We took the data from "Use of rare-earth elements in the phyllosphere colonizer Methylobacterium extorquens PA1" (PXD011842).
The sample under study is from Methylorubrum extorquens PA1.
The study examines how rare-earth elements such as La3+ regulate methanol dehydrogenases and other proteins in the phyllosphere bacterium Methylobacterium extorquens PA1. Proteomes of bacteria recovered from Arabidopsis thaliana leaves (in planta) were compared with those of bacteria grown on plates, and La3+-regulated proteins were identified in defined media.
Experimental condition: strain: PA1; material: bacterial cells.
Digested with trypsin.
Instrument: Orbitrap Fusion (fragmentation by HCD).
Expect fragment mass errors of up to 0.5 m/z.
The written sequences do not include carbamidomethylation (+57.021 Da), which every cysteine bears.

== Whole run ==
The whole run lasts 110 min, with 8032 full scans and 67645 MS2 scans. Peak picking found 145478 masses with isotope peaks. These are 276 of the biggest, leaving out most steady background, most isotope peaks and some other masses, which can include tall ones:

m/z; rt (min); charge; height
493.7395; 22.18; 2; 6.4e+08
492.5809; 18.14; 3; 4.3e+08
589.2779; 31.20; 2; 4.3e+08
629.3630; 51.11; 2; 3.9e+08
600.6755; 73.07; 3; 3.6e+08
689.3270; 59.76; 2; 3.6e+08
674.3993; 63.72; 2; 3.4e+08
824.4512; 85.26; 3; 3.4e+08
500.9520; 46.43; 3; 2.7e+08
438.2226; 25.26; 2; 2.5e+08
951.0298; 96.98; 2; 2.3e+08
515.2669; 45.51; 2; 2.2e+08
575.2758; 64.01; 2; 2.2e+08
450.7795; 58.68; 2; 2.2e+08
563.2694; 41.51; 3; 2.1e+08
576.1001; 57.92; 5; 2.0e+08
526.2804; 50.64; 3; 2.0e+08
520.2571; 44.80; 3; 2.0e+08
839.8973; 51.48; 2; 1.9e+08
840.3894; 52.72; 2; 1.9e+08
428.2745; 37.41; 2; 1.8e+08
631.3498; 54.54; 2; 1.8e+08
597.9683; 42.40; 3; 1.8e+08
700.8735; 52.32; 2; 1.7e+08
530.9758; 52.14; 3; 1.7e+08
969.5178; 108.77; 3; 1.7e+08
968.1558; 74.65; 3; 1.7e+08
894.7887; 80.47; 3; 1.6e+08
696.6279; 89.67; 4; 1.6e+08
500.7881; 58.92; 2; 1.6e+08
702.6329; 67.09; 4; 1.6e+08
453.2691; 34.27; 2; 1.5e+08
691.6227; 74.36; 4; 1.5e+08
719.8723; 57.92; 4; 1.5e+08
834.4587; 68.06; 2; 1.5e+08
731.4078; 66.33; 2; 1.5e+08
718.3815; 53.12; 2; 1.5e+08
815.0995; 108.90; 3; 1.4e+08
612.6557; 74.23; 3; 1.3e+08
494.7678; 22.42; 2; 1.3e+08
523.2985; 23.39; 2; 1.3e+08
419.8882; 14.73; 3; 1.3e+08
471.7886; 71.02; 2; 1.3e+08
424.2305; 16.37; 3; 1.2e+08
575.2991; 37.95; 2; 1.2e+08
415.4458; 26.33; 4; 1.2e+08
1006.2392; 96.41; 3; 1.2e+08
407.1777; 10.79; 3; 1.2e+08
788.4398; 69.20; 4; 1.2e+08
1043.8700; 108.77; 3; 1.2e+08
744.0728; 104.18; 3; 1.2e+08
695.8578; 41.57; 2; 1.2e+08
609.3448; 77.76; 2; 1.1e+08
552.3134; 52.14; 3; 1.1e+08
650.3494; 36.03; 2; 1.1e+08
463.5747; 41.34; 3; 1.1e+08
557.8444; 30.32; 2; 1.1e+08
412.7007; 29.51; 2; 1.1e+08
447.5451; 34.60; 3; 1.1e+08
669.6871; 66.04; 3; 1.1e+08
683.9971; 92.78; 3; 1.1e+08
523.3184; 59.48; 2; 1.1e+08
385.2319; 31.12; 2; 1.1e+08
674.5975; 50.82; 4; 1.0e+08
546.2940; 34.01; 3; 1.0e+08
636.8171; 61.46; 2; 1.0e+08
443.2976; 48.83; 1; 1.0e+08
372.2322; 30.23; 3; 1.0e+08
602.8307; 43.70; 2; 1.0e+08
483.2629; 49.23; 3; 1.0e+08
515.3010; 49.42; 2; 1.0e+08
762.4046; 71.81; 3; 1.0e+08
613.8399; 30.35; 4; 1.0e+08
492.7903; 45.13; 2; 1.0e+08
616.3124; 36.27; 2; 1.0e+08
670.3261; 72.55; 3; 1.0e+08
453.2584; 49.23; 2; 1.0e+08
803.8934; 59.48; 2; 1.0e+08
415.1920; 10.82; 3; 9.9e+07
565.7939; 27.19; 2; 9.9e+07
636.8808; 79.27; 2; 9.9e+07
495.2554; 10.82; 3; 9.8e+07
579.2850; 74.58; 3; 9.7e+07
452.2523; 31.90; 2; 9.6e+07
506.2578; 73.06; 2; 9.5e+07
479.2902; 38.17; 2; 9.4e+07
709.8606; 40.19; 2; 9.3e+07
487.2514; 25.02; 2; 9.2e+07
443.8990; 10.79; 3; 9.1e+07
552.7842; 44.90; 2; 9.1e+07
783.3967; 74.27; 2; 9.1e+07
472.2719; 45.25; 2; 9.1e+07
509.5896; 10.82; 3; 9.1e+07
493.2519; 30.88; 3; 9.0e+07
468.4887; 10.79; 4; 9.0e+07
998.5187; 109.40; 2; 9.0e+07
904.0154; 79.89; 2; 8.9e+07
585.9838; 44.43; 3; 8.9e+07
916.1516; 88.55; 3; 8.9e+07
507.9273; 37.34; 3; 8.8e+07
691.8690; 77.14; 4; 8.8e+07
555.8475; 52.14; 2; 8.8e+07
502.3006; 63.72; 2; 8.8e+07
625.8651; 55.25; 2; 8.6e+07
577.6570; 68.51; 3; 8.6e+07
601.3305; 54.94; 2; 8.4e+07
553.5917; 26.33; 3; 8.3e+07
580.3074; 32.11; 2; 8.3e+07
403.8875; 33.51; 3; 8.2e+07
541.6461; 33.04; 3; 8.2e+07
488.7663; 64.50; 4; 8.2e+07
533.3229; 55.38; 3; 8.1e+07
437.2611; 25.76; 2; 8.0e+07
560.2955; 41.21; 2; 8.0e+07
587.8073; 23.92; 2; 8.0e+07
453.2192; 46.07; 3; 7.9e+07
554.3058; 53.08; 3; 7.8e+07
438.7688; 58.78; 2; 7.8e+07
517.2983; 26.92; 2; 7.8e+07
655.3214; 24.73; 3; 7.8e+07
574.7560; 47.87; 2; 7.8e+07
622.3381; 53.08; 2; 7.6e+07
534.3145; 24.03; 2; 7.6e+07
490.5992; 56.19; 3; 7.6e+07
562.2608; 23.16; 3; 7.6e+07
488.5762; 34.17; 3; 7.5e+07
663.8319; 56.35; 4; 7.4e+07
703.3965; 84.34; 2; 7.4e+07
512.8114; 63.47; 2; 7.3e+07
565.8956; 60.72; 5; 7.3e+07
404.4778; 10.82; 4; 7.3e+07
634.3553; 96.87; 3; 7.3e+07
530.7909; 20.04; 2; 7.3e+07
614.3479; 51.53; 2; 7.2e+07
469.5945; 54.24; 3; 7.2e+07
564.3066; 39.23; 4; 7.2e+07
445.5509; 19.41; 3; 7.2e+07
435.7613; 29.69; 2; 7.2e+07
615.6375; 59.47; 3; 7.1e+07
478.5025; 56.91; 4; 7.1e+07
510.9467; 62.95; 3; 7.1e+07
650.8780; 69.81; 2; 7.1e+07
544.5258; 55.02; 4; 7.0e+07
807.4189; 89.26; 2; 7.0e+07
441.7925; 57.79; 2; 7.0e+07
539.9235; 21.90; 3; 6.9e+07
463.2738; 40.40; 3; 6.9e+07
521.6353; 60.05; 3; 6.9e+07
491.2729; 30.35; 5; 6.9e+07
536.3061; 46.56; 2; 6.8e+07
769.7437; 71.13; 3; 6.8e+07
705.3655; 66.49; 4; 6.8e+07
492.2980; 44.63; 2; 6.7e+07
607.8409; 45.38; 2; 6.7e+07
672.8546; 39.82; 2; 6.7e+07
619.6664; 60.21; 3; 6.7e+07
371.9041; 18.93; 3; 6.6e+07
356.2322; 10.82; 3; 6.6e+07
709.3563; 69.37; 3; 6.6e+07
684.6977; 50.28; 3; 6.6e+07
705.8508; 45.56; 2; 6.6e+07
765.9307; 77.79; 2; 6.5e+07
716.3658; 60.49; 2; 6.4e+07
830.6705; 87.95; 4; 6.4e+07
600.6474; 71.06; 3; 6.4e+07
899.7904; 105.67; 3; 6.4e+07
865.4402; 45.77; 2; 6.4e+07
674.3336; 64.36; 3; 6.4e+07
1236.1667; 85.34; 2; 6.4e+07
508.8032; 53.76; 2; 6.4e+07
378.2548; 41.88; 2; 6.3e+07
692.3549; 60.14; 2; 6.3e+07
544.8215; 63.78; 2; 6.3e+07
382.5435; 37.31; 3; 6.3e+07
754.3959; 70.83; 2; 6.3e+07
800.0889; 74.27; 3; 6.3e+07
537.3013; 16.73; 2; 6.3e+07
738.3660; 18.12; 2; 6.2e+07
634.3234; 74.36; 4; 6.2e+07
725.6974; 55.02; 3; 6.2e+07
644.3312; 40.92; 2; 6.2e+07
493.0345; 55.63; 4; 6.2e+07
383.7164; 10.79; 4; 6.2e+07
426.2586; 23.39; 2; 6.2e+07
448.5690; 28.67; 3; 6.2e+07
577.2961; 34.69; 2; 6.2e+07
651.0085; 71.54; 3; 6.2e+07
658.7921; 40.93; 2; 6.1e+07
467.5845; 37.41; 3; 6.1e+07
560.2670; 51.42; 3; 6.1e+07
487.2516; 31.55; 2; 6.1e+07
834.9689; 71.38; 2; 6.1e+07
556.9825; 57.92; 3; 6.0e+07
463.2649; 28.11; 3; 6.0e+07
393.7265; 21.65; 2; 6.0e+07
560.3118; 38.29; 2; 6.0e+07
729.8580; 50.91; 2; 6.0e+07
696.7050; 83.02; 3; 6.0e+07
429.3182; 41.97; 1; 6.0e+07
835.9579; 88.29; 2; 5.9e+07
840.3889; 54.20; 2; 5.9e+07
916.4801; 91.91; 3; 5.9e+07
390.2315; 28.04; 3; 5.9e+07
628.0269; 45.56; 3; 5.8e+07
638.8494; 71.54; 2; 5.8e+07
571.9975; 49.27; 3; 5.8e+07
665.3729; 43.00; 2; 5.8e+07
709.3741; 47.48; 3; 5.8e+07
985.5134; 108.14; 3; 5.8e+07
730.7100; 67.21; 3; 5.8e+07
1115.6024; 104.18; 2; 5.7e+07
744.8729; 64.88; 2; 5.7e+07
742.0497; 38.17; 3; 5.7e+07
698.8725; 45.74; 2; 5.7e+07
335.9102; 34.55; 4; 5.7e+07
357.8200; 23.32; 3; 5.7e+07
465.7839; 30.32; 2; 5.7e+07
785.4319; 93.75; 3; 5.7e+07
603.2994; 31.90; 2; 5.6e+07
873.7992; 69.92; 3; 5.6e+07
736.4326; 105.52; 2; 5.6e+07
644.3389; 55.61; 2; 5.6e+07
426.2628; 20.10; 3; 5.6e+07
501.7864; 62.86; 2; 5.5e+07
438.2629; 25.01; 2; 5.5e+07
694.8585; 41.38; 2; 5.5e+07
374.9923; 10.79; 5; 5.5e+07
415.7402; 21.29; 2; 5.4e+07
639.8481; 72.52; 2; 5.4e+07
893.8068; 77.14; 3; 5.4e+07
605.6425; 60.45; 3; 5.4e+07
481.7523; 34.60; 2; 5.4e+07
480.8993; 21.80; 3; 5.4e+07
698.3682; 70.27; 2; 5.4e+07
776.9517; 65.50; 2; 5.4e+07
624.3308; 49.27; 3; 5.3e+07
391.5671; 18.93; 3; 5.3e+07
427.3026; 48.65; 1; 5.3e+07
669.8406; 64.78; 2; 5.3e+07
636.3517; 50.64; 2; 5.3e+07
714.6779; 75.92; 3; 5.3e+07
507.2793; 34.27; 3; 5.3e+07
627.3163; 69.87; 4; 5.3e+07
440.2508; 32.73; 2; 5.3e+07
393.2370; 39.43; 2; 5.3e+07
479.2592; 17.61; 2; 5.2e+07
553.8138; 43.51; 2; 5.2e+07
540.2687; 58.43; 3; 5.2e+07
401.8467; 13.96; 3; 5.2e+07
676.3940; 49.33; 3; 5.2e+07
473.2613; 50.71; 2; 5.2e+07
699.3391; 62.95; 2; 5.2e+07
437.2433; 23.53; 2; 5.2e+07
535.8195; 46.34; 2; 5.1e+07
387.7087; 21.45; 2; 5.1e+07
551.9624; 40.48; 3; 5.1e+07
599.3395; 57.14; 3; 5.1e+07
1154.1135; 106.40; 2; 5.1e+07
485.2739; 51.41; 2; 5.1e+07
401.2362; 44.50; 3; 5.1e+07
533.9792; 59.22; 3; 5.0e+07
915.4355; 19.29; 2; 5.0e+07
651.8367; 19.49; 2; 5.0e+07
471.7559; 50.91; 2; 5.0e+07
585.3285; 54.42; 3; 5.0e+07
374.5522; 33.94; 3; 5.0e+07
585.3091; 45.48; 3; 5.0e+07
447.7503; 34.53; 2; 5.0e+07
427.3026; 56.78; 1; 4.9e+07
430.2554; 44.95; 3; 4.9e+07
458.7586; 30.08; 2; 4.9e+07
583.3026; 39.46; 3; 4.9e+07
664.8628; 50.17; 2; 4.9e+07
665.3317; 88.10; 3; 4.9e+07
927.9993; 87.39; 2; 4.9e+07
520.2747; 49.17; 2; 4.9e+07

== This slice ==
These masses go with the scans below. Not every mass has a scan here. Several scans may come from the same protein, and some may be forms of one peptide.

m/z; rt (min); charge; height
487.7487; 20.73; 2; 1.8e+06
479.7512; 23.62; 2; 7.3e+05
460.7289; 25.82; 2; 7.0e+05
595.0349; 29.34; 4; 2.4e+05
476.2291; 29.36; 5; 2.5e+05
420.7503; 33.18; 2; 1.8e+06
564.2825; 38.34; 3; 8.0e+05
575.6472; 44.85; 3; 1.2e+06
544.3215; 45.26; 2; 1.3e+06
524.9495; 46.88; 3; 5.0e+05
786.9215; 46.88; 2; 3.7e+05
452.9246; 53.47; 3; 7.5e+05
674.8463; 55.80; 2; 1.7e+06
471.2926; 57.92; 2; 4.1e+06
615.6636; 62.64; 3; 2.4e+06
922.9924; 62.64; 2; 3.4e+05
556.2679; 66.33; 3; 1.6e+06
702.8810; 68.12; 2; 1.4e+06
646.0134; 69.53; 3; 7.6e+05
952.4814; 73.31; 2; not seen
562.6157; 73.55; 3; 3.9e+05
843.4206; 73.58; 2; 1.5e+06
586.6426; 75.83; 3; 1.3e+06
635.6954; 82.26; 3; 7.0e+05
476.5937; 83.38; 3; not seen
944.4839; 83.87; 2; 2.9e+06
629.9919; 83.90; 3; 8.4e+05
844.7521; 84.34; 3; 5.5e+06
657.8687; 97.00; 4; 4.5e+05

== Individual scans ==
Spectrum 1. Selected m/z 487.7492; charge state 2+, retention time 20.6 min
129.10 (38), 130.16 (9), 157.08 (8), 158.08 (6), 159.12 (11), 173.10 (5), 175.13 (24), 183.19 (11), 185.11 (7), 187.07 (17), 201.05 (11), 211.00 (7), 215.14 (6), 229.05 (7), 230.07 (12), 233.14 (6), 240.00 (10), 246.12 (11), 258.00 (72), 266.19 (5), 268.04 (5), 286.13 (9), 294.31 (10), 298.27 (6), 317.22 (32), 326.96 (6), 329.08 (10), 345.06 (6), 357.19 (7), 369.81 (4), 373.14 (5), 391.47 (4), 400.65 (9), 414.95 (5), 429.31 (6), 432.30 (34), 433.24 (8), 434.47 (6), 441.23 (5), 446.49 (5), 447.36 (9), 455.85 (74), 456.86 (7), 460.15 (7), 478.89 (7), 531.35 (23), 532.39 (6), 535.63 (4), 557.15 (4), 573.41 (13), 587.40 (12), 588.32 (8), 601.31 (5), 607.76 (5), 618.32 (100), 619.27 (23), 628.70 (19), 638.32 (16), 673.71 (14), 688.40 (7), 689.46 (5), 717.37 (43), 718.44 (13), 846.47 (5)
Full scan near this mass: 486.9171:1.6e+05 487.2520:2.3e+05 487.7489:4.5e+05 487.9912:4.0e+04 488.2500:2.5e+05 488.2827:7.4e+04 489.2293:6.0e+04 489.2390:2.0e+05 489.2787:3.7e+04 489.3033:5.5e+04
Ions assigned:
175.13 → y1
246.12 → y2
317.22 → y3
432.30 → y4
531.35 → y5
266.19 → y5++
618.32 → y6
717.37 → y7
846.47 → y8
129.10 → b2
258.00 → b3
357.19 → b4
157.08 → y1-H2O
229.05 → y2-NH3
601.31 → y6-NH3
230.07 → a3
478.89 → parent-H2O++
433.24 → y4 13C
532.39 → y5 13C
619.27 → y6 13C
718.44 → y7 13C
Call: AGEVSVDAAR [0.99]
Protein: Ribonuclease T (BK022_08900, A0A1S1PAG2, Methylorubrum extorquens)

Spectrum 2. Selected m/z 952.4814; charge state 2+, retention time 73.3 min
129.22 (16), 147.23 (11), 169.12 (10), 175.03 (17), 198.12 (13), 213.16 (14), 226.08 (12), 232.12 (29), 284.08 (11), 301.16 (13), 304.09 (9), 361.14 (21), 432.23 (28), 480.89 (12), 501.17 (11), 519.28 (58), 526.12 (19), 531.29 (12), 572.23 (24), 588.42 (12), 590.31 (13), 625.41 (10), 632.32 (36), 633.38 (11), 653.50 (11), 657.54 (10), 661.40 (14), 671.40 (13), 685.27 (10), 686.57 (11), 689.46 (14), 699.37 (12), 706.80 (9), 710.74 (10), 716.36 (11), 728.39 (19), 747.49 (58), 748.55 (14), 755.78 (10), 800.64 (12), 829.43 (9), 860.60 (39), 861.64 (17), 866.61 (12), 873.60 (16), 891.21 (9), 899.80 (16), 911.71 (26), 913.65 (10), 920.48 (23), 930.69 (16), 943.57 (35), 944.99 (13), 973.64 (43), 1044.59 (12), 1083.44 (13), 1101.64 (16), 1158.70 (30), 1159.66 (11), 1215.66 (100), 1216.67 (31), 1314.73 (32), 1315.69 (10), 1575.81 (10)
Ions assigned:
175.03 → y1
232.12 → y2
361.14 → y3
432.23 → y4
519.28 → y5
632.32 → y6
747.49 → y7
860.60 → y8
973.64 → y9
1101.64 → y10
1158.70 → y11
1215.66 → y12
1314.73 → y13
1575.81 → y16
873.60 → y18++
590.31 → b7
689.46 → b8
1044.59 → b12
501.17 → y5-H2O
198.12 → b3-H2O
572.23 → b7-H2O
671.40 → b8-H2O
728.39 → b9-H2O
301.16 → a4
661.40 → a8
943.57 → parent-H2O++
633.38 → y6 13C
748.55 → y7 13C
861.64 → y8 13C
1159.66 → y11 13C
1216.67 → y12 13C
1315.69 → y13 13C
Call: ASGLGGM[+15.9949]VGGQLLDLSAEGR [0.99]
Protein: Probable farnesyl diphosphate synthase (ispA, A0A2N9ARG6, Methylorubrum extorquens)

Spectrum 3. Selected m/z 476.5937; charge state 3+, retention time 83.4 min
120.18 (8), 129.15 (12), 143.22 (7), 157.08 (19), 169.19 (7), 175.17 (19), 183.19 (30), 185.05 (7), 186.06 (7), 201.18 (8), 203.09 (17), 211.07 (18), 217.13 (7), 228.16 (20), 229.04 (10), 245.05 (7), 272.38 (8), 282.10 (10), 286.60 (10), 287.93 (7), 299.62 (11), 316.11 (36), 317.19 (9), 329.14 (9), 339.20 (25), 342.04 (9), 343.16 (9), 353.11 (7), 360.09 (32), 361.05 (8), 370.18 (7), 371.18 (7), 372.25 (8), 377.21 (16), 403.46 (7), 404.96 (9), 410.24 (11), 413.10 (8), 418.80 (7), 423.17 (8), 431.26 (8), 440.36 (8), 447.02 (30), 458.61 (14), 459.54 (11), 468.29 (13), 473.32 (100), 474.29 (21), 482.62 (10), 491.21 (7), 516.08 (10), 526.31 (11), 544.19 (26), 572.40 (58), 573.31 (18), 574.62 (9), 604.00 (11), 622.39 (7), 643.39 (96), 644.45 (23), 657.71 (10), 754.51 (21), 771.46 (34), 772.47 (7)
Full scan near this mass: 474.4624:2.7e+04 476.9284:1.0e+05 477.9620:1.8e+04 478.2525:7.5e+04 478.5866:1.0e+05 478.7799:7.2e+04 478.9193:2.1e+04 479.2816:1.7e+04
Ions assigned:
175.17 → y1
360.09 → y3
473.32 → y4
572.40 → y5
643.39 → y6
771.46 → y7
491.21 → y9++
203.09 → b2
316.11 → b3
544.19 → b5
329.14 → b6++
157.08 → y1-H2O
228.16 → y2-H2O
185.05 → b2-H2O
361.05 → y3 13C
474.29 → y4 13C
573.31 → y5 13C
644.45 → y6 13C
772.47 → y7 13C
Call: SDLMPLQAVLNAR [0.99]
Protein: Ferric uptake regulation protein (BK022_06500, A0A1S1P7Y8, Methylorubrum extorquens)

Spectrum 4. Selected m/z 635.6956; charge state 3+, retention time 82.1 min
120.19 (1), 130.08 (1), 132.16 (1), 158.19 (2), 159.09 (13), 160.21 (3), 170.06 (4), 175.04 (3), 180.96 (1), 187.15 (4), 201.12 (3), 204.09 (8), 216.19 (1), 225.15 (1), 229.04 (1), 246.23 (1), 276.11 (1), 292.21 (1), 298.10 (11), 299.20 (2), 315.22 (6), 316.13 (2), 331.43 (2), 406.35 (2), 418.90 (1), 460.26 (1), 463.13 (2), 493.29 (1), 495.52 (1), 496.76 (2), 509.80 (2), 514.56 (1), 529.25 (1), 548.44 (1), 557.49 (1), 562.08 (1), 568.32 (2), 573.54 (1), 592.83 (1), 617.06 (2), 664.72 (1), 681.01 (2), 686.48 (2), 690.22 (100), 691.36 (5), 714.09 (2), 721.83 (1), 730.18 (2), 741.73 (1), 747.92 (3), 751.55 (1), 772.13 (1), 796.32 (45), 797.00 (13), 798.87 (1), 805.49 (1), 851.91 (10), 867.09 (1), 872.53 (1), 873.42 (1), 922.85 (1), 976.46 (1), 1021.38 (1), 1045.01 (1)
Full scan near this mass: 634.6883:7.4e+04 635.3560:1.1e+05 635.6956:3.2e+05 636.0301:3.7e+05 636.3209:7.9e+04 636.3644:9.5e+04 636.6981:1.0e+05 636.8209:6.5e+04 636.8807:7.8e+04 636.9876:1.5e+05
Ions assigned:
175.04 → y1
690.22 → y13++
747.92 → y14++
796.32 → y15++
315.22 → b2
851.91 → y16-NH3++
298.10 → b2-NH3
159.09 → Imm-W
Call: WQPDPAIRAELVLGLAR [0.90]
Protein: Probable farnesyl diphosphate synthase (ispA, A0A2N9ARG6, Methylorubrum extorquens)

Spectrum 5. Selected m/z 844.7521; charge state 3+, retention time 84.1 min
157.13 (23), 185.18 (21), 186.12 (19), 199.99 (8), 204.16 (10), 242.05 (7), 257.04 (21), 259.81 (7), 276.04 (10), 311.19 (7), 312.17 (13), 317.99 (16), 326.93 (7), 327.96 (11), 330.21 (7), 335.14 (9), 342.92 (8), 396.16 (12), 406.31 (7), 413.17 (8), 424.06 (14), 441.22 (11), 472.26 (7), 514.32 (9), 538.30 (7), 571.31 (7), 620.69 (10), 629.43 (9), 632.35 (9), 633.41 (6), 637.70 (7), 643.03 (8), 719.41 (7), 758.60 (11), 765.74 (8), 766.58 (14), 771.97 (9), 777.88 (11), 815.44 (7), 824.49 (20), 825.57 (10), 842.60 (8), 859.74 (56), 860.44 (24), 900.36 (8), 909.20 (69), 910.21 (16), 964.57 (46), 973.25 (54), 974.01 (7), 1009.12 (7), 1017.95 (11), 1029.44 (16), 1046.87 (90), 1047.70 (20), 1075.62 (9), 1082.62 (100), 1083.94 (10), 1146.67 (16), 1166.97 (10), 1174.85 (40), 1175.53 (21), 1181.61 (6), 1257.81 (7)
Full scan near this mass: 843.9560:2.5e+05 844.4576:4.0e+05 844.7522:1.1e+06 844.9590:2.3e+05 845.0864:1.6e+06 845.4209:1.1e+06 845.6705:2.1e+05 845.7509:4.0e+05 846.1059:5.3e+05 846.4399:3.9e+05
Ions assigned:
204.16 → y2
335.14 → y3
406.31 → y4
632.35 → y6
719.41 → y7
1075.62 → y10
538.30 → y10++
766.58 → y14++
859.74 → y16++
909.20 → y17++
973.25 → y18++
1046.87 → y19++
1174.85 → y22++
185.18 → b2
242.05 → b3
441.22 → b5
815.44 → b8
571.31 → b6-NH3
157.13 → a2
413.17 → a5
Call: ALGQAFQVADDILDREASPEAMGK [0.99]
Protein: Probable farnesyl diphosphate synthase (ispA, A0A2N9ARG6, Methylorubrum extorquens)

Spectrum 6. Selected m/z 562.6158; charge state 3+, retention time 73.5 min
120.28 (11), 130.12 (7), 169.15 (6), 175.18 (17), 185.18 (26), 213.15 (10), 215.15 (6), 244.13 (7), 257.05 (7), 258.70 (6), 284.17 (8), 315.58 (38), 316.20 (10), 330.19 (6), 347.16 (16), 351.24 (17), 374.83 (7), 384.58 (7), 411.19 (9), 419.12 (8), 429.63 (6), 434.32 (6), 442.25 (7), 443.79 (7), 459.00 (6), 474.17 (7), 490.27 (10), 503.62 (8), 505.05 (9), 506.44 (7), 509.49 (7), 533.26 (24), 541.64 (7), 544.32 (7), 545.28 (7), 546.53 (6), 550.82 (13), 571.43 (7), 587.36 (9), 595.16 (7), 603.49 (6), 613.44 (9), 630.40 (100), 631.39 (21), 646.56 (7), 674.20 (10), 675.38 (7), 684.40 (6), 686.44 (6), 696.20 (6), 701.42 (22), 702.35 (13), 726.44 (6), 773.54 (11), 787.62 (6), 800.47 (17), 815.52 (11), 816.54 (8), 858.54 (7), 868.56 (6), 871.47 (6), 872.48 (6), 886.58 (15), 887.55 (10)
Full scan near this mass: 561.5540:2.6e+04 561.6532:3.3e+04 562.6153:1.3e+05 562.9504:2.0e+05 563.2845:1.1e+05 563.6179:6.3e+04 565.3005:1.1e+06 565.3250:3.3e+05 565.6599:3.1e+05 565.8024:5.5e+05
Ions assigned:
175.18 → y1
347.16 → y3
533.26 → y4
630.40 → y5
315.58 → y5++
701.42 → y6
351.24 → y6++
800.47 → y7
871.47 → y8
213.15 → b2
284.17 → b3
686.44 → b6
815.52 → b7
886.58 → b8
443.79 → b8++
330.19 → y3-NH3
684.40 → y6-NH3
185.18 → a2
631.39 → y5 13C
702.35 → y6 13C
887.55 → b8 13C
Call: LVALCEEAVAPWGDR [0.99]
Protein: Probable farnesyl diphosphate synthase (ispA, A0A2N9ARG6, Methylorubrum extorquens)

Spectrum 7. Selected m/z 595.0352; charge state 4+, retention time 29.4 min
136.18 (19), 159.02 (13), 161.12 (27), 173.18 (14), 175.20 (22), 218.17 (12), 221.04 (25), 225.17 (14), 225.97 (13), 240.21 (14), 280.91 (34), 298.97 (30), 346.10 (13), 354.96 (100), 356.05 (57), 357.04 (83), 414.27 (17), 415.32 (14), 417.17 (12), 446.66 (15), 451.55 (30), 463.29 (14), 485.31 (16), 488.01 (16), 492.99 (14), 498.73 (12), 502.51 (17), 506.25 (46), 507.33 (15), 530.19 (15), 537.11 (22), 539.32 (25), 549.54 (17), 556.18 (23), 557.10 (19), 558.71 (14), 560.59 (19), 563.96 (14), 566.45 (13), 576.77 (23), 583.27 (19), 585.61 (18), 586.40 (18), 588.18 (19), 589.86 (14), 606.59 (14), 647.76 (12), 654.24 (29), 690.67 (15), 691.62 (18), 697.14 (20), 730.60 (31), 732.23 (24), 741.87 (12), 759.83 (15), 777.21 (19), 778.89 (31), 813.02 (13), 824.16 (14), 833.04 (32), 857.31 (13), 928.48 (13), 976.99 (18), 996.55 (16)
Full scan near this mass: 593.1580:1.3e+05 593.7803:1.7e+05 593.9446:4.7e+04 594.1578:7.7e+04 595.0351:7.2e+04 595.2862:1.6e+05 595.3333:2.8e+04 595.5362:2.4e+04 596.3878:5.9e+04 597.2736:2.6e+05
Ions assigned:
175.20 → y1
280.91 → y4++
732.23 → y6
833.04 → y15++
654.24 → y18+++
730.60 → y20+++
357.04 → b7++
161.12 → a2
498.73 → b10++ or y8++
691.62 → b14++ or y12++
996.55 → b10 or y8
136.18 → Imm-Y
Call: TSTQASHPSVKADAYTGDFTHR [0.99]
Protein: Probable farnesyl diphosphate synthase (ispA, A0A2N9ARG6, Methylorubrum extorquens)

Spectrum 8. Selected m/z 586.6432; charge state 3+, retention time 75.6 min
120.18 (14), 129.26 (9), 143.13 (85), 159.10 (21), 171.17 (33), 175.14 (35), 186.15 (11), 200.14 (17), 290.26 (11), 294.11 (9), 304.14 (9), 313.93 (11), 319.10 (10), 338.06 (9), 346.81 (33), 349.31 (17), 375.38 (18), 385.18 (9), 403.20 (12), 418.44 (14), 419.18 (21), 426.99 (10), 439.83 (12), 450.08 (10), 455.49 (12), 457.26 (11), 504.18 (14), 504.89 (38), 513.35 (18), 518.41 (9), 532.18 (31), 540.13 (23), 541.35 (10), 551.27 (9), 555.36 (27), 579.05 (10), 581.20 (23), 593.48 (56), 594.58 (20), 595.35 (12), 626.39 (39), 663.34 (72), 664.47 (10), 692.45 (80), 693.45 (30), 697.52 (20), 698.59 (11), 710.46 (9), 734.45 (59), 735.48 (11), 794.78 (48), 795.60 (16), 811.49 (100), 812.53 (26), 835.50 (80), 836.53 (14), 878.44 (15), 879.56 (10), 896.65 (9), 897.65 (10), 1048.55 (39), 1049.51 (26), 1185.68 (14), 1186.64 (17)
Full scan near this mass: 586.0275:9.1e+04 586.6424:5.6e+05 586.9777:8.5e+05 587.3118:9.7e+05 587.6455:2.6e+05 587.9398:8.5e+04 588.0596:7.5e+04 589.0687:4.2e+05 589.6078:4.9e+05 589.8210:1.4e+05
Ions assigned:
175.14 → y1
304.14 → y2
878.44 → y6
439.83 → y6++
1048.55 → y8
1185.68 → y9
593.48 → y9++
794.78 → y13++
171.17 → b2
710.46 → b7
555.36 → b6-H2O
143.13 → a2
200.14 → a3
346.81 → y5++ or b7-H2O++
375.38 → b4 or b8-H2O++
692.45 → y5 or y11++
120.18 → Imm-F
159.10 → Imm-W
879.56 → y6 13C
1049.51 → y8 13C
Call: GLGFVVHGLWPQYER [0.99]
Protein: Ribonuclease T (BK022_08900, A0A1S1PAG2, Methylorubrum extorquens)

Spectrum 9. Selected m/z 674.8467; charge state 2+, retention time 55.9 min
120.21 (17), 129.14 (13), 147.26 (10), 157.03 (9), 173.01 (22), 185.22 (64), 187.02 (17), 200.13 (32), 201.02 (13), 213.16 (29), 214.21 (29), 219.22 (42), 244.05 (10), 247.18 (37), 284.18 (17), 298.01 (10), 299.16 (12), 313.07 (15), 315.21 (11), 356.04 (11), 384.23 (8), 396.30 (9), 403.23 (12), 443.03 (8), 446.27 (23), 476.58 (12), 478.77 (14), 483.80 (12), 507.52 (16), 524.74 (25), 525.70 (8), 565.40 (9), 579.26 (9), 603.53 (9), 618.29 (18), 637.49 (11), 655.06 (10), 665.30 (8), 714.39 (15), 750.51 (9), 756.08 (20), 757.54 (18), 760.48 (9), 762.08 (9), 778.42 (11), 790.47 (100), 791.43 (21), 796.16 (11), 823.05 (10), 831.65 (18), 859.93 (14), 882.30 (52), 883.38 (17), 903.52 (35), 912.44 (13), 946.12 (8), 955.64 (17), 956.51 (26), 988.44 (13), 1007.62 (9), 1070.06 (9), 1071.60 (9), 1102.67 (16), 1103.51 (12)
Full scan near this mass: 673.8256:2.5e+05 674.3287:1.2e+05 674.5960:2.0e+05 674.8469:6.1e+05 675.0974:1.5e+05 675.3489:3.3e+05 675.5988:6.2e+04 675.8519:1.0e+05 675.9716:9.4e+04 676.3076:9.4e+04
Ions assigned:
618.29 → y6
790.47 → y8
903.52 → y9
1102.67 → y11
247.18 → b2
315.21 → y3-H2O
714.39 → b7-NH3
219.22 → a2
760.48 → a8
446.27 → y4 or b4
791.43 → y8 13C
1103.51 → y11 13C
Call: FVAQIGDGDLTGR [0.90]
Protein: Methyl-accepting chemotaxis protein (KEC54_15885, A0A2N9AQD0, Methylorubrum extorquens)

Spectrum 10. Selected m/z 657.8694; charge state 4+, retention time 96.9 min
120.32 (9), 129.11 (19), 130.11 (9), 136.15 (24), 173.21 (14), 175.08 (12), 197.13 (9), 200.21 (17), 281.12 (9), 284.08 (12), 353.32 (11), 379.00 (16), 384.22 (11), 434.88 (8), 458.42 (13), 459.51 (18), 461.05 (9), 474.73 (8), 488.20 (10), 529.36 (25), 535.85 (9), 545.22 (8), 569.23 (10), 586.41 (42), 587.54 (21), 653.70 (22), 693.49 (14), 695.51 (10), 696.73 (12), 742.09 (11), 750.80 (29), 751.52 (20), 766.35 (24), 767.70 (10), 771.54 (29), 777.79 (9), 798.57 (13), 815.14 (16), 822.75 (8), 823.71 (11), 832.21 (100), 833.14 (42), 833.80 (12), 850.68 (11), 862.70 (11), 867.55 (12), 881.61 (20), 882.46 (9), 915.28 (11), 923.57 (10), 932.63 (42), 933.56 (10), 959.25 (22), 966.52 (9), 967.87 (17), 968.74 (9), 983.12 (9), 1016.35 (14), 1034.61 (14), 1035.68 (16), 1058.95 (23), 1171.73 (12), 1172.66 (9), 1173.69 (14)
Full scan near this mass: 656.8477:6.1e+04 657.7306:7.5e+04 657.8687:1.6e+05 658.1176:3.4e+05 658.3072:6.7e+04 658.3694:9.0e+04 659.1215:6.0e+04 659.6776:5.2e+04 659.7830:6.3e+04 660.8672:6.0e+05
Ions assigned:
175.08 → y1
458.42 → y4
529.36 → y5
1034.61 → y9
1171.73 → y10
586.41 → y10++
693.49 → y12++
750.80 → y13++
832.21 → y14++
881.61 → y15++
967.87 → y17++
200.21 → b2
695.51 → b7
766.35 → b8
867.55 → b9
966.52 → b10
281.12 → b3-H2O
384.22 → y3-NH3 or b8++
653.70 → parent-H2O++++
136.15 → Imm-Y
1172.66 → y10 13C
Call: AKVPVSLATVYNTLHQFTEAGLLR [0.99]
Protein: Ferric uptake regulation protein (BK022_06500, A0A1S1P7Y8, Methylorubrum extorquens)

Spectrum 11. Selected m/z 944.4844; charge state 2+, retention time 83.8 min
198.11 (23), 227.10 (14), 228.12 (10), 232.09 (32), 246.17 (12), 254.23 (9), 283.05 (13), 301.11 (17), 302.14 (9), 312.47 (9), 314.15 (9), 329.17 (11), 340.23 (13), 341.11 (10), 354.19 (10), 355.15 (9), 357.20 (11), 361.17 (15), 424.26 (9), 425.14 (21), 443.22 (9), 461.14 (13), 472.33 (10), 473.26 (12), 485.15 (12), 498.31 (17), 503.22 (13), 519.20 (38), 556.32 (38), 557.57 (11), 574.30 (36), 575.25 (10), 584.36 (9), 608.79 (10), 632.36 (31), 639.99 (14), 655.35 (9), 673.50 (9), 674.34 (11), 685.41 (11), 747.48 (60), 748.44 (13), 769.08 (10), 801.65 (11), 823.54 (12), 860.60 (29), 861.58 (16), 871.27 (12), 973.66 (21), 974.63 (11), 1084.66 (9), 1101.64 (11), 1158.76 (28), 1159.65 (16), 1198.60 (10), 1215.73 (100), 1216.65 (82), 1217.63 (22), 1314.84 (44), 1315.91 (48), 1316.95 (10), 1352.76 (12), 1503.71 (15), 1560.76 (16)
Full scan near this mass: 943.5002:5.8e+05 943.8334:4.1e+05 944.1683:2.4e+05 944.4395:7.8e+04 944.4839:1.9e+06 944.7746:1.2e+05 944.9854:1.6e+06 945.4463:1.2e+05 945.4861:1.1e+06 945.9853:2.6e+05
Compared with scan 2, the neutral mass is about 15.99 Da lighter. Recurring here: that scan's y6, y7, y8, y9, y10, y11, y12 and y13. Shifted by that mass: that scan's b7 to 574.30, b8 to 673.50.
Ions assigned:
232.09 → y2
361.17 → y3
519.20 → y5
632.36 → y6
747.48 → y7
860.60 → y8
973.66 → y9
1101.64 → y10
1158.76 → y11
1215.73 → y12
1314.84 → y13
329.17 → b4
443.22 → b6
574.30 → b7
673.50 → b8
1084.66 → y10-NH3
1198.60 → y12-NH3
198.11 → b3-H2O
425.14 → b6-H2O
556.32 → b7-H2O
655.35 → b8-H2O
1352.76 → b15-NH3
575.25 → b7 13C
748.44 → y7 13C
861.58 → y8 13C
974.63 → y9 13C
1159.65 → y11 13C
1216.65 → y12 13C
Call: ASGLGGMVGGQLLDLSAEGR [0.99]
Protein: Probable farnesyl diphosphate synthase (ispA, A0A2N9ARG6, Methylorubrum extorquens)

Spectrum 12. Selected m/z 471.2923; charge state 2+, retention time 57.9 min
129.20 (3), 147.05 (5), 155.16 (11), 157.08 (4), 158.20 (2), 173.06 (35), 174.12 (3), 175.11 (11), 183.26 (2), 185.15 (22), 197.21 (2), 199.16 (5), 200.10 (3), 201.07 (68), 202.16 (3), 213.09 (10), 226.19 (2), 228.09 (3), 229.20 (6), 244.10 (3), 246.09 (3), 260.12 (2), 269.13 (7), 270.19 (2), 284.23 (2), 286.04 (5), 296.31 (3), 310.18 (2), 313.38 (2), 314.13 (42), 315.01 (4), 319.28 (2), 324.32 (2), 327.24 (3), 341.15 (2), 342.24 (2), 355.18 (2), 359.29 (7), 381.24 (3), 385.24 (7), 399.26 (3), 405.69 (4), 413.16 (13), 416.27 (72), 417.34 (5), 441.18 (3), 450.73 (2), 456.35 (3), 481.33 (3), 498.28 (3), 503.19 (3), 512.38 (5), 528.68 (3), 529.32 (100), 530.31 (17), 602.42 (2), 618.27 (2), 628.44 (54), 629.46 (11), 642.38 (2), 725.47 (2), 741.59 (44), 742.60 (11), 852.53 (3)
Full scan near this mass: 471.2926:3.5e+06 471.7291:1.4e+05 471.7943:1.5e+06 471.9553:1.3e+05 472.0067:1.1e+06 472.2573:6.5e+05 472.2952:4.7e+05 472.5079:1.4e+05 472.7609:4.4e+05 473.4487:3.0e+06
Ions assigned:
175.11 → y1
246.09 → y2
359.29 → y3
416.27 → y4
529.32 → y5
628.44 → y6
741.59 → y7
201.07 → b2
314.13 → b3
413.16 → b4
157.08 → y1-H2O
228.09 → y2-H2O
229.20 → y2-NH3
399.26 → y4-NH3
512.38 → y5-NH3
852.53 → y8-H2O
173.06 → a2
385.24 → a4
498.28 → a5
417.34 → y4 13C
530.31 → y5 13C
629.46 → y6 13C
742.60 → y7 13C
Call: AELVLGLAR [0.99]
Protein: Probable farnesyl diphosphate synthase (ispA, A0A2N9ARG6, Methylorubrum extorquens)

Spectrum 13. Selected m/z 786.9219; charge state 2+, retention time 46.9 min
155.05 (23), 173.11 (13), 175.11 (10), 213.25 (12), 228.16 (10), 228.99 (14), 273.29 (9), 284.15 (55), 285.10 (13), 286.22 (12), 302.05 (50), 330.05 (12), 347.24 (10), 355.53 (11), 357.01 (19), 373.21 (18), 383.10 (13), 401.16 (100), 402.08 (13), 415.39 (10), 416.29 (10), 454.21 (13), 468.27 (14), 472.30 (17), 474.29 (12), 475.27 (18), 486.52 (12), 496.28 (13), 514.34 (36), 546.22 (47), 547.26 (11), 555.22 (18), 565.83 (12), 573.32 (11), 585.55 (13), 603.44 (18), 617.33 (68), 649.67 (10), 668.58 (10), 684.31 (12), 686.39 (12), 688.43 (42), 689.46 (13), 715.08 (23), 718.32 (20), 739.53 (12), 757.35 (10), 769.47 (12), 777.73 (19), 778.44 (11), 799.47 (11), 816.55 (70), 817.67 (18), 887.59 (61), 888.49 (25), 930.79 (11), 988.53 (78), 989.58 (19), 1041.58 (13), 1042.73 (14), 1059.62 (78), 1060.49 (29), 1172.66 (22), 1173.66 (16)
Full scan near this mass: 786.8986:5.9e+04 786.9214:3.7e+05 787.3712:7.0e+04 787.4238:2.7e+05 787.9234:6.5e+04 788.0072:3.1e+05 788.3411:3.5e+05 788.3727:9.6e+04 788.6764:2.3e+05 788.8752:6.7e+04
Ions assigned:
175.11 → y1
347.24 → y3
475.27 → y4
546.22 → y5
617.33 → y6
688.43 → y7
816.55 → y8
887.59 → y9
988.53 → y10
1059.62 → y11
1172.66 → y12
173.11 → b2
302.05 → b3
401.16 → b4
514.34 → b5
686.39 → b7
757.35 → b8
228.16 → y2-H2O
799.47 → y8-NH3
1041.58 → y11-H2O
155.05 → b2-H2O
284.15 → b3-H2O
496.28 → b5-H2O
373.21 → a4
402.08 → b4 13C
547.26 → y5 13C
689.46 → y7 13C
817.67 → y8 13C
888.49 → y9 13C
989.58 → y10 13C
1060.49 → y11 13C
1173.66 → y12 13C
Call: ATEVIATAQAAAQTAR [0.99]
Protein: Methyl-accepting chemotaxis protein (KEC54_15885, A0A2N9AQD0, Methylorubrum extorquens)

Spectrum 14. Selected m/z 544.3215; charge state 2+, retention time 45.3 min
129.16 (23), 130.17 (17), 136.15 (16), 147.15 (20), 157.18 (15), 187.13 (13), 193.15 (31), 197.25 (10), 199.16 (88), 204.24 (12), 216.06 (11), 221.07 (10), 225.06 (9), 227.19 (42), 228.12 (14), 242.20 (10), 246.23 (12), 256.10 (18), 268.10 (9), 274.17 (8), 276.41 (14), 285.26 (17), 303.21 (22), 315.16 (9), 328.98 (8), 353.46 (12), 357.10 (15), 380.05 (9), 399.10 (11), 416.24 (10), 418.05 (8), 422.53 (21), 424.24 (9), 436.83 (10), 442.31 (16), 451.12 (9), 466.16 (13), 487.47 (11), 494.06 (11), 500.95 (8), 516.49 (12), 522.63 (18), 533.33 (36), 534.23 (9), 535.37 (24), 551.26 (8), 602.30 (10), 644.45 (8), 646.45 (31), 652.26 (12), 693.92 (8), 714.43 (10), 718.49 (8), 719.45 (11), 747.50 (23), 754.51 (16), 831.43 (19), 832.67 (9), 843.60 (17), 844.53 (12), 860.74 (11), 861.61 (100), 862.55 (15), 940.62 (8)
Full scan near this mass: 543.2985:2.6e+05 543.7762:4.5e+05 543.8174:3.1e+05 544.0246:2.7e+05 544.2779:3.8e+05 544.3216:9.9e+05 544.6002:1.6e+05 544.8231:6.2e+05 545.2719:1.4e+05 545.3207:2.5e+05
Ions assigned:
147.15 → y1
246.23 → y2
533.33 → y5
646.45 → y6
747.50 → y7
861.61 → y8
227.19 → b2
442.31 → b4
129.16 → y1-H2O
424.24 → b4-H2O
199.16 → a2
535.37 → parent-H2O++
534.23 → y5 13C
862.55 → y8 13C
Call: LLNTITGEVK [0.99]
Protein: Methyl-accepting chemotaxis protein (KEC54_15885, A0A2N9AQD0, Methylorubrum extorquens)

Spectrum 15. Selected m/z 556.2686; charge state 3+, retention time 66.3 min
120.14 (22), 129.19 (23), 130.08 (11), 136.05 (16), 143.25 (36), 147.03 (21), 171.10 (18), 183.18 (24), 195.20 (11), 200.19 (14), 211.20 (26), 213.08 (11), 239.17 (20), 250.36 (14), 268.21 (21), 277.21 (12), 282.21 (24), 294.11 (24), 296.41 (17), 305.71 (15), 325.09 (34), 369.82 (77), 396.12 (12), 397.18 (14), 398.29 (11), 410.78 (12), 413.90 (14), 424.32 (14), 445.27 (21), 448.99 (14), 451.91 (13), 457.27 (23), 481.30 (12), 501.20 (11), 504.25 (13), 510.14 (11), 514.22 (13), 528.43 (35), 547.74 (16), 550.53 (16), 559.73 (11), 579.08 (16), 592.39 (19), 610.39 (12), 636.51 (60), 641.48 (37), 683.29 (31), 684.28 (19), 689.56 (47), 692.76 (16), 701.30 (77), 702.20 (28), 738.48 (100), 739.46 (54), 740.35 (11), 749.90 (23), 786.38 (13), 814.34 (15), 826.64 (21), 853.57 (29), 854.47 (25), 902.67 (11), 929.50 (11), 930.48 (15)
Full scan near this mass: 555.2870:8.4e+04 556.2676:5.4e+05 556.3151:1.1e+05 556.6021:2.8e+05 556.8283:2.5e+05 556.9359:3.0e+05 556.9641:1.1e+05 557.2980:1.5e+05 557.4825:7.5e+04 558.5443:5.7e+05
Ions assigned:
147.03 → y1
294.11 → y2
457.27 → y3
528.43 → y4
641.48 → y5
738.48 → y6
369.82 → y6++
853.57 → y7
239.17 → b2
397.18 → b4
701.30 → b7
814.34 → b8
929.50 → b9
129.19 → y1-H2O
277.21 → y2-NH3
211.20 → a2
268.21 → a3
550.53 → parent-H2O+++
120.14 → Imm-F
136.05 → Imm-Y
702.20 → b7 13C
739.46 → y6 13C
Call: THGTCSGLDPLAYFK [0.99]
Protein: Ribonuclease T (BK022_08900, A0A1S1PAG2, Methylorubrum extorquens)

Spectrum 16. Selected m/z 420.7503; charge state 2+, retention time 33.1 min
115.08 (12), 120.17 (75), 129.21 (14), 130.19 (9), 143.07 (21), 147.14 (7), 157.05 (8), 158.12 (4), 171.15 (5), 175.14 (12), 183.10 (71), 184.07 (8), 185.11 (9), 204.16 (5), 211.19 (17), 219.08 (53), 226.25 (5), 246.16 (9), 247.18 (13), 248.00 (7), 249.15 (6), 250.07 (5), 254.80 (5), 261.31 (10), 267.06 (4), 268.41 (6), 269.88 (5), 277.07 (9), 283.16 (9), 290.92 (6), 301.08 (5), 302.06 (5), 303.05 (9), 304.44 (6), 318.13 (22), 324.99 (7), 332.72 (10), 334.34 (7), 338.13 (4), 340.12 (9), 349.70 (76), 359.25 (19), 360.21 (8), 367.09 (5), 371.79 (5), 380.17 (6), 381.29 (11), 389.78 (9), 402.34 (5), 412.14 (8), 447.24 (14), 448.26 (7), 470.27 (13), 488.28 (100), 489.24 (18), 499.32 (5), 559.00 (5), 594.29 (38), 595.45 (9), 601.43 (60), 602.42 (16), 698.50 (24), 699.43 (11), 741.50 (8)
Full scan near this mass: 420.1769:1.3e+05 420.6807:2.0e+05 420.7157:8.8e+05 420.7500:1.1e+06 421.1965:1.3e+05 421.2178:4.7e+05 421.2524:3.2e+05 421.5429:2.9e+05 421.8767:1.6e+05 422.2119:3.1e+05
Ions assigned:
175.14 → y1
246.16 → y2
359.25 → y3
488.28 → y4
601.43 → y5
698.50 → y6
349.70 → y6++
143.07 → b2
157.05 → y1-H2O
470.27 → y4-H2O
115.08 → a2
489.24 → y4 13C
602.42 → y5 13C
699.43 → y6 13C
Call: AAPIEIAR [0.99]
Protein: Ribonuclease T (BK022_08900, A0A1S1PAG2, Methylorubrum extorquens)

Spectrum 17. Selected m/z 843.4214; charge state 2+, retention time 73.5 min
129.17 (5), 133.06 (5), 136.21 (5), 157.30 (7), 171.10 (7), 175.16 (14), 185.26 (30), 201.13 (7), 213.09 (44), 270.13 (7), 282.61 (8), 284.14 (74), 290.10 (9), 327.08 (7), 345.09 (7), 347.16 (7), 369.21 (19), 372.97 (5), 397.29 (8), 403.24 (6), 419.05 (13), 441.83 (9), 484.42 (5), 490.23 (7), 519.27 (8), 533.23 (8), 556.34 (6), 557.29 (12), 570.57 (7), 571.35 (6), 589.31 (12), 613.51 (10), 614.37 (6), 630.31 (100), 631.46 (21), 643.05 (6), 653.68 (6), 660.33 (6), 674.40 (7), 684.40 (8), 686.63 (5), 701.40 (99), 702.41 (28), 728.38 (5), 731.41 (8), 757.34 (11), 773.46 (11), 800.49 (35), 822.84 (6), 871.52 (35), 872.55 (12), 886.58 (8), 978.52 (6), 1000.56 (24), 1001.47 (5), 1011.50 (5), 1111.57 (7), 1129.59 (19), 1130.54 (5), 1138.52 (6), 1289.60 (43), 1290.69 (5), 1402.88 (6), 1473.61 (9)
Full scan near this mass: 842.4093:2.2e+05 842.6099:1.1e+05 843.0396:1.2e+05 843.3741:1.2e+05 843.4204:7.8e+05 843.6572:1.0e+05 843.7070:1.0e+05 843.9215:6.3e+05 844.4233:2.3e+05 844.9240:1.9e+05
Same neutral mass as scan 6, at another charge and at about the same time. Shared peaks include that scan's b8, y1, y3, y4, y5, y6, y7 and y8.
Ions assigned:
175.16 → y1
290.10 → y2
347.16 → y3
533.23 → y4
630.31 → y5
701.40 → y6
800.49 → y7
871.52 → y8
1000.56 → y9
1129.59 → y10
1289.60 → y11
1473.61 → y13
213.09 → b2
284.14 → b3
397.29 → b4
557.29 → b5
886.58 → b8
684.40 → y6-NH3
1111.57 → y10-H2O
728.38 → y13-H2O++
185.26 → a2
369.21 → a4
631.46 → y5 13C
702.41 → y6 13C
872.55 → y8 13C
1001.47 → y9 13C
1130.54 → y10 13C
1290.69 → y11 13C
Call: LVALCEEAVAPWGDR [0.99]
Protein: Probable farnesyl diphosphate synthase (ispA, A0A2N9ARG6, Methylorubrum extorquens)

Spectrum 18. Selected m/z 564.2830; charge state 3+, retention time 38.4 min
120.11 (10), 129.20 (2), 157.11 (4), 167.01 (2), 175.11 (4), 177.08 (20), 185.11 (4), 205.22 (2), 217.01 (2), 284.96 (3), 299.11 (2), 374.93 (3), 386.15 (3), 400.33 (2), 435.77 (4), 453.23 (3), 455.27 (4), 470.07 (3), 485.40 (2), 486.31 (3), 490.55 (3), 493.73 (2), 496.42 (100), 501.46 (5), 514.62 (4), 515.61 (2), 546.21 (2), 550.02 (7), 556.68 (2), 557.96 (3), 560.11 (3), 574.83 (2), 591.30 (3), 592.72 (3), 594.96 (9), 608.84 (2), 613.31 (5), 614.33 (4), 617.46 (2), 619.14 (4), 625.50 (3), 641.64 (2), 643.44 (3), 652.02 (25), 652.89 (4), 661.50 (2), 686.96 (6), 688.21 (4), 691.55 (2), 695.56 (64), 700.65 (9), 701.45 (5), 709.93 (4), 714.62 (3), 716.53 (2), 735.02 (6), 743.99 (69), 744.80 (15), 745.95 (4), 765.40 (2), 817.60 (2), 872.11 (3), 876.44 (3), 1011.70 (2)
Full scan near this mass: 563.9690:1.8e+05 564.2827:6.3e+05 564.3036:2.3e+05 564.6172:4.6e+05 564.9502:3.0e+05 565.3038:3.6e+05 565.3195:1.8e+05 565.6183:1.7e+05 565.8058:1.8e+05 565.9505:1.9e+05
Ions assigned:
175.11 → y1
486.31 → y4
435.77 → y7++
594.96 → y10++
695.56 → y12++
743.99 → y13++
496.42 → y13+++
817.60 → y14++
205.22 → b2
157.11 → y1-H2O
177.08 → a2
652.02 → y11++ or b12++
120.11 → Imm-F
Call: GFPSNCSAVERPLTR [0.99]
Protein: Ribonuclease T (BK022_08900, A0A1S1PAG2, Methylorubrum extorquens)

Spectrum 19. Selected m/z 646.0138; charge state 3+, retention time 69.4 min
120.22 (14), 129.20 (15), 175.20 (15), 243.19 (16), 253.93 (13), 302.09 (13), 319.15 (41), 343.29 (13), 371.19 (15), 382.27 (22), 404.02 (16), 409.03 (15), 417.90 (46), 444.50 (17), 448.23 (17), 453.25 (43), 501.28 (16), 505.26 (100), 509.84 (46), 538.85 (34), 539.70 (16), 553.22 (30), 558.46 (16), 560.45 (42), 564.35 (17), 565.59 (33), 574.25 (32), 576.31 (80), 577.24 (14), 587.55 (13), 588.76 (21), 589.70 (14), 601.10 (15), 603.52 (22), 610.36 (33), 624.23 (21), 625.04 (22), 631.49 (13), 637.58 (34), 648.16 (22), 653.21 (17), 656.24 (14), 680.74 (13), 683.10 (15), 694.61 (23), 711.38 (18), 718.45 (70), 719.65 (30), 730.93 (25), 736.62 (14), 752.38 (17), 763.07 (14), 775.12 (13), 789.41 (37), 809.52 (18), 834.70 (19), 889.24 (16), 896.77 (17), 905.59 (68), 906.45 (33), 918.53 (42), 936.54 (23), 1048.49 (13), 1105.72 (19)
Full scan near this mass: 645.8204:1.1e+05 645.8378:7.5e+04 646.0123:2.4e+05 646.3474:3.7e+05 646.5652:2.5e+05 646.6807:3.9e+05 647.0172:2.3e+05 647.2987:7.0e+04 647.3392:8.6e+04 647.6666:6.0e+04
Ions assigned:
175.20 → y1
319.15 → y3
448.23 → y4
505.26 → y5
576.31 → y6
718.45 → y8
789.41 → y9
587.55 → y13++
120.22 → b2++
382.27 → b7++
417.90 → b8++
905.59 → b9
453.25 → b9++
509.84 → b10++
574.25 → b11++
809.52 → b17++
631.49 → b6-H2O
565.59 → b11-H2O++
601.10 → b12-H2O++
736.62 → y16++ or b16-NH3++
577.24 → y6 13C
906.45 → b9 13C
Call: THLLALNAAIEAAAAGESGR [0.99]
Protein: Methyl-accepting chemotaxis protein (KEC54_15885, A0A2N9AQD0, Methylorubrum extorquens)

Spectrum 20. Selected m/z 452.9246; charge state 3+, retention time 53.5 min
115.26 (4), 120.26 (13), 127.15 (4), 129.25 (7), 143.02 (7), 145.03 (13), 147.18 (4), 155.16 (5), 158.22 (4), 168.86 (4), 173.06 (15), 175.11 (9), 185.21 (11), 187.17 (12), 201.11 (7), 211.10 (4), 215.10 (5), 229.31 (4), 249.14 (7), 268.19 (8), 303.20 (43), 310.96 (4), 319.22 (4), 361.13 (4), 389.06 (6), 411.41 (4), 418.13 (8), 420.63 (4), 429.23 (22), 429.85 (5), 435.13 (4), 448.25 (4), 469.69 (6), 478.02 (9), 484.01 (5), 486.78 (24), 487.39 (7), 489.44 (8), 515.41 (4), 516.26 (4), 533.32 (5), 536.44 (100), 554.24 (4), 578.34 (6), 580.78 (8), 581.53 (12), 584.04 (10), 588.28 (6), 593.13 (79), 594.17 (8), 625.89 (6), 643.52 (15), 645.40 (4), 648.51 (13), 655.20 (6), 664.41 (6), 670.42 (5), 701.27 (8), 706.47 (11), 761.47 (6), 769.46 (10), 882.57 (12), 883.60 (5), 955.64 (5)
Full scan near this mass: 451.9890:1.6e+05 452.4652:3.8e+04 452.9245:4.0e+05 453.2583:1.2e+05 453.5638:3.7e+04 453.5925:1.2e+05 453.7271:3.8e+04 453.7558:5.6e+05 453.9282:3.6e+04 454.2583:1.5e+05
Ions assigned:
175.11 → y1
303.20 → y3
418.13 → y4
588.28 → y6
486.78 → y9++
536.44 → y10++
593.13 → y11++
643.52 → y12++
173.06 → b2
769.46 → b7
584.04 → y11-H2O++
155.16 → b2-H2O
268.19 → b3-H2O
145.03 → a2
429.23 → y8++ or y12+++
Call: ATLVDRLGLDGAR [0.99]
Protein: Probable farnesyl diphosphate synthase (ispA, A0A2N9ARG6, Methylorubrum extorquens)

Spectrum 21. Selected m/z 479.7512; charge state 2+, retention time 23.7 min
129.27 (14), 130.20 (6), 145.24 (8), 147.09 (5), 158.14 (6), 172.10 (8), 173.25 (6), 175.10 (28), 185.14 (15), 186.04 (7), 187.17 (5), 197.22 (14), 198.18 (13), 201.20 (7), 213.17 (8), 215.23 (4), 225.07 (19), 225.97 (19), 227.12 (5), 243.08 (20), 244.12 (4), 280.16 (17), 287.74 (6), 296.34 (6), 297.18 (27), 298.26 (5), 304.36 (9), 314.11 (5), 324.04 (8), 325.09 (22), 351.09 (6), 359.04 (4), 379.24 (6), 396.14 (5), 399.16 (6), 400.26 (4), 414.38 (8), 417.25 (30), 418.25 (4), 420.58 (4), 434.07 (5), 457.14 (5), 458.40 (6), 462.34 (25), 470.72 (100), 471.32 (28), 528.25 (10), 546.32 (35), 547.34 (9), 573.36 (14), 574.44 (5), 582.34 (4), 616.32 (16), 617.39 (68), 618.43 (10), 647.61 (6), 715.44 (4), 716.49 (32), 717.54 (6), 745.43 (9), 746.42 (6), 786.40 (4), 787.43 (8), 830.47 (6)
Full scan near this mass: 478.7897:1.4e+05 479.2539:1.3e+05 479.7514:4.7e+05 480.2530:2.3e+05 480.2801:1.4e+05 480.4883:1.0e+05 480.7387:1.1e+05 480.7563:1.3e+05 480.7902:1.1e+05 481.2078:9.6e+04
Ions assigned:
175.10 → y1
417.25 → y3
546.32 → y4
617.39 → y5
716.49 → y6
830.47 → y7
243.08 → b2
158.14 → y1-NH3
225.07 → b2-H2O
325.09 → b3-NH3
396.14 → b4-NH3
215.23 → a2
314.11 → a3
470.72 → parent-H2O++
418.25 → y3 13C
547.34 → y4 13C
618.43 → y5 13C
717.54 → y6 13C
Call: QNVAELER [0.99]
Protein: Methyl-accepting chemotaxis protein (KEC54_15885, A0A2N9AQD0, Methylorubrum extorquens)

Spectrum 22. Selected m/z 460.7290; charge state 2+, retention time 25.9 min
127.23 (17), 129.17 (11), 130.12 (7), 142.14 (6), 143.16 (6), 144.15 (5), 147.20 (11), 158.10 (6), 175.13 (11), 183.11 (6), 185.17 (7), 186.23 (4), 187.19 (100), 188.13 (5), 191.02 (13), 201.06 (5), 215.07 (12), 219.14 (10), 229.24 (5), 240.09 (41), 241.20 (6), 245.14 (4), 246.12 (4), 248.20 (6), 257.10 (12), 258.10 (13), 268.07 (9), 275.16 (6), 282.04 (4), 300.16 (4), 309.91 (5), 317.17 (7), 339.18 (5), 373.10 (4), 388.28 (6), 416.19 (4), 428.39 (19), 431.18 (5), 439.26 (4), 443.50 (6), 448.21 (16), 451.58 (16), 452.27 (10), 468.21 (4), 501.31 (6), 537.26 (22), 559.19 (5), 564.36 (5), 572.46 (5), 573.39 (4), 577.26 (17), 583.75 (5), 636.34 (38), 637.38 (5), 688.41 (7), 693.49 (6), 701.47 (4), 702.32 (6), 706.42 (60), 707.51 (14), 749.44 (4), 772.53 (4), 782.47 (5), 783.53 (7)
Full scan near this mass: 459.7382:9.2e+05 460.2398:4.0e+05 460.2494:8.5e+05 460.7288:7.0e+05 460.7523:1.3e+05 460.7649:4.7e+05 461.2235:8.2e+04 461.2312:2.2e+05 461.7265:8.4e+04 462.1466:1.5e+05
Ions assigned:
175.13 → y1
246.12 → y2
317.17 → y3
448.21 → y4
577.26 → y5
706.42 → y6
215.07 → b2
158.10 → y1-NH3
300.16 → y3-NH3
431.18 → y4-NH3
559.19 → y5-H2O
187.19 → a2
451.58 → parent-H2O++
707.51 → y6 13C
Call: TIEEMAAR [0.99]
Protein: Methyl-accepting chemotaxis protein (KEC54_15885, A0A2N9AQD0, Methylorubrum extorquens)

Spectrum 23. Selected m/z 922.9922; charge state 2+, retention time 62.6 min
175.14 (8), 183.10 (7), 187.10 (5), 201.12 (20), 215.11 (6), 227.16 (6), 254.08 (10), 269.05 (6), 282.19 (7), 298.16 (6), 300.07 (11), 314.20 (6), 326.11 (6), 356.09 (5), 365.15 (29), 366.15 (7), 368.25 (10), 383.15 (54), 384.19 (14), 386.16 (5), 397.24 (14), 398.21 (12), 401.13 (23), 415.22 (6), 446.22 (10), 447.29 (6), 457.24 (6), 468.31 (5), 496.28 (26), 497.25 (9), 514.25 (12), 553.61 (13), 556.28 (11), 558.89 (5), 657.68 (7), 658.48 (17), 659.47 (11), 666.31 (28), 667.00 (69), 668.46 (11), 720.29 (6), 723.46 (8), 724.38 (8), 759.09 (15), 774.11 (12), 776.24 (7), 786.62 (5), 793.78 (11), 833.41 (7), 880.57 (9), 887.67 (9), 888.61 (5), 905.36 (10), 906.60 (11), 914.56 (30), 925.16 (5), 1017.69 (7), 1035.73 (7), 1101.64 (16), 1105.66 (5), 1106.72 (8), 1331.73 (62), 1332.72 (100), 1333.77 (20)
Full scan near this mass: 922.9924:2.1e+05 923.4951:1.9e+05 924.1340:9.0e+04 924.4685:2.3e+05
Ions assigned:
175.14 → y1
446.22 → y4
658.48 → y6
786.62 → y7
887.67 → y8
1105.66 → y10
553.61 → y10++
1331.73 → y12
666.31 → y12++
201.12 → b2
300.07 → b3
401.13 → b4
514.25 → b5
183.10 → b2-H2O
282.19 → b3-H2O
383.15 → b4-H2O
496.28 → b5-H2O
384.19 → b4-H2O 13C
497.25 → b5-H2O 13C
888.61 → y8 13C
Call: EAVTIPEAFTKPDASLR [0.99]
Protein: Ribonuclease T (BK022_08900, A0A1S1PAG2, Methylorubrum extorquens)

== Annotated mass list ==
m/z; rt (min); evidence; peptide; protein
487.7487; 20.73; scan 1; AGEVSVDAAR; Ribonuclease T (A0A1S1PAG2)
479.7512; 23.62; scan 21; QNVAELER; Methyl-accepting chemotaxis protein (A0A2N9AQD0)
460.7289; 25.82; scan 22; TIEEMAAR; Methyl-accepting chemotaxis protein (A0A2N9AQD0)
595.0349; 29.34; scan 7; TSTQASHPSVKADAYTGDFTHR; ispA
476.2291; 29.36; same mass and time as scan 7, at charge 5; TSTQASHPSVKADAYTGDFTHR; ispA
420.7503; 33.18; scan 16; AAPIEIAR; Ribonuclease T (A0A1S1PAG2)
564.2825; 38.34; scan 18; GFPSNCSAVERPLTR; Ribonuclease T (A0A1S1PAG2)
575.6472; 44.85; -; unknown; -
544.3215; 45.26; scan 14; LLNTITGEVK; Methyl-accepting chemotaxis protein (A0A2N9AQD0)
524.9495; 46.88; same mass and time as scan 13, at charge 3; ATEVIATAQAAAQTAR; Methyl-accepting chemotaxis protein (A0A2N9AQD0)
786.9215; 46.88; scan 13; ATEVIATAQAAAQTAR; Methyl-accepting chemotaxis protein (A0A2N9AQD0)
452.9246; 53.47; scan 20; ATLVDRLGLDGAR; ispA
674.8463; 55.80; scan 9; FVAQIGDGDLTGR; Methyl-accepting chemotaxis protein (A0A2N9AQD0)
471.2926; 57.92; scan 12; AELVLGLAR; ispA
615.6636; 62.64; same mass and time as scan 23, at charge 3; EAVTIPEAFTKPDASLR; Ribonuclease T (A0A1S1PAG2)
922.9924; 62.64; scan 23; EAVTIPEAFTKPDASLR; Ribonuclease T (A0A1S1PAG2)
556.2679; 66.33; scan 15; THGTCSGLDPLAYFK; Ribonuclease T (A0A1S1PAG2)
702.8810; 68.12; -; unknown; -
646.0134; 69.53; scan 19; THLLALNAAIEAAAAGESGR; Methyl-accepting chemotaxis protein (A0A2N9AQD0)
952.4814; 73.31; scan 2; ASGLGGM[+15.9949]VGGQLLDLSAEGR; ispA
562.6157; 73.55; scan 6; LVALCEEAVAPWGDR; ispA
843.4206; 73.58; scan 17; LVALCEEAVAPWGDR; ispA
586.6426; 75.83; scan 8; GLGFVVHGLWPQYER; Ribonuclease T (A0A1S1PAG2)
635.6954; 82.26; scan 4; WQPDPAIRAELVLGLAR; ispA
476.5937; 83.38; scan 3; SDLMPLQAVLNAR; Ferric uptake regulation protein (A0A1S1P7Y8)
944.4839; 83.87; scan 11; ASGLGGMVGGQLLDLSAEGR; ispA
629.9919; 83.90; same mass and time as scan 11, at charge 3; ASGLGGMVGGQLLDLSAEGR; ispA
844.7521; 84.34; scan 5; ALGQAFQVADDILDREASPEAMGK; ispA
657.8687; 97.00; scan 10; AKVPVSLATVYNTLHQFTEAGLLR; Ferric uptake regulation protein (A0A1S1P7Y8)

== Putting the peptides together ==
- Scans 1, 8, 15, 16, 18 and 23: 6 peptides of Ribonuclease T (BK022_08900, A0A1S1PAG2, Methylorubrum extorquens). These scans cover residues 69-98, 120-134, 141-165 and 215-224 of its 224 residues.
- Scans 2, 4, 5, 6, 7, 11, 12, 17 and 20: 7 peptides of Probable farnesyl diphosphate synthase (ispA, A0A2N9ARG6, Methylorubrum extorquens). These scans cover residues 2-23, 152-188, 238-261, 272-284 and 290-304 of its 320 residues.
- Scans 3 and 10: 2 peptides of Ferric uptake regulation protein (BK022_06500, A0A1S1P7Y8, Methylorubrum extorquens). These scans cover residues 2-14 and 74-97 of its 166 residues.
- Scans 9, 13, 14, 19, 21 and 22: 6 peptides of Methyl-accepting chemotaxis protein (KEC54_15885, A0A2N9AQD0, Methylorubrum extorquens). These scans cover residues 118-135, 265-277, 360-375, 426-445 and 506-513 of its 582 residues.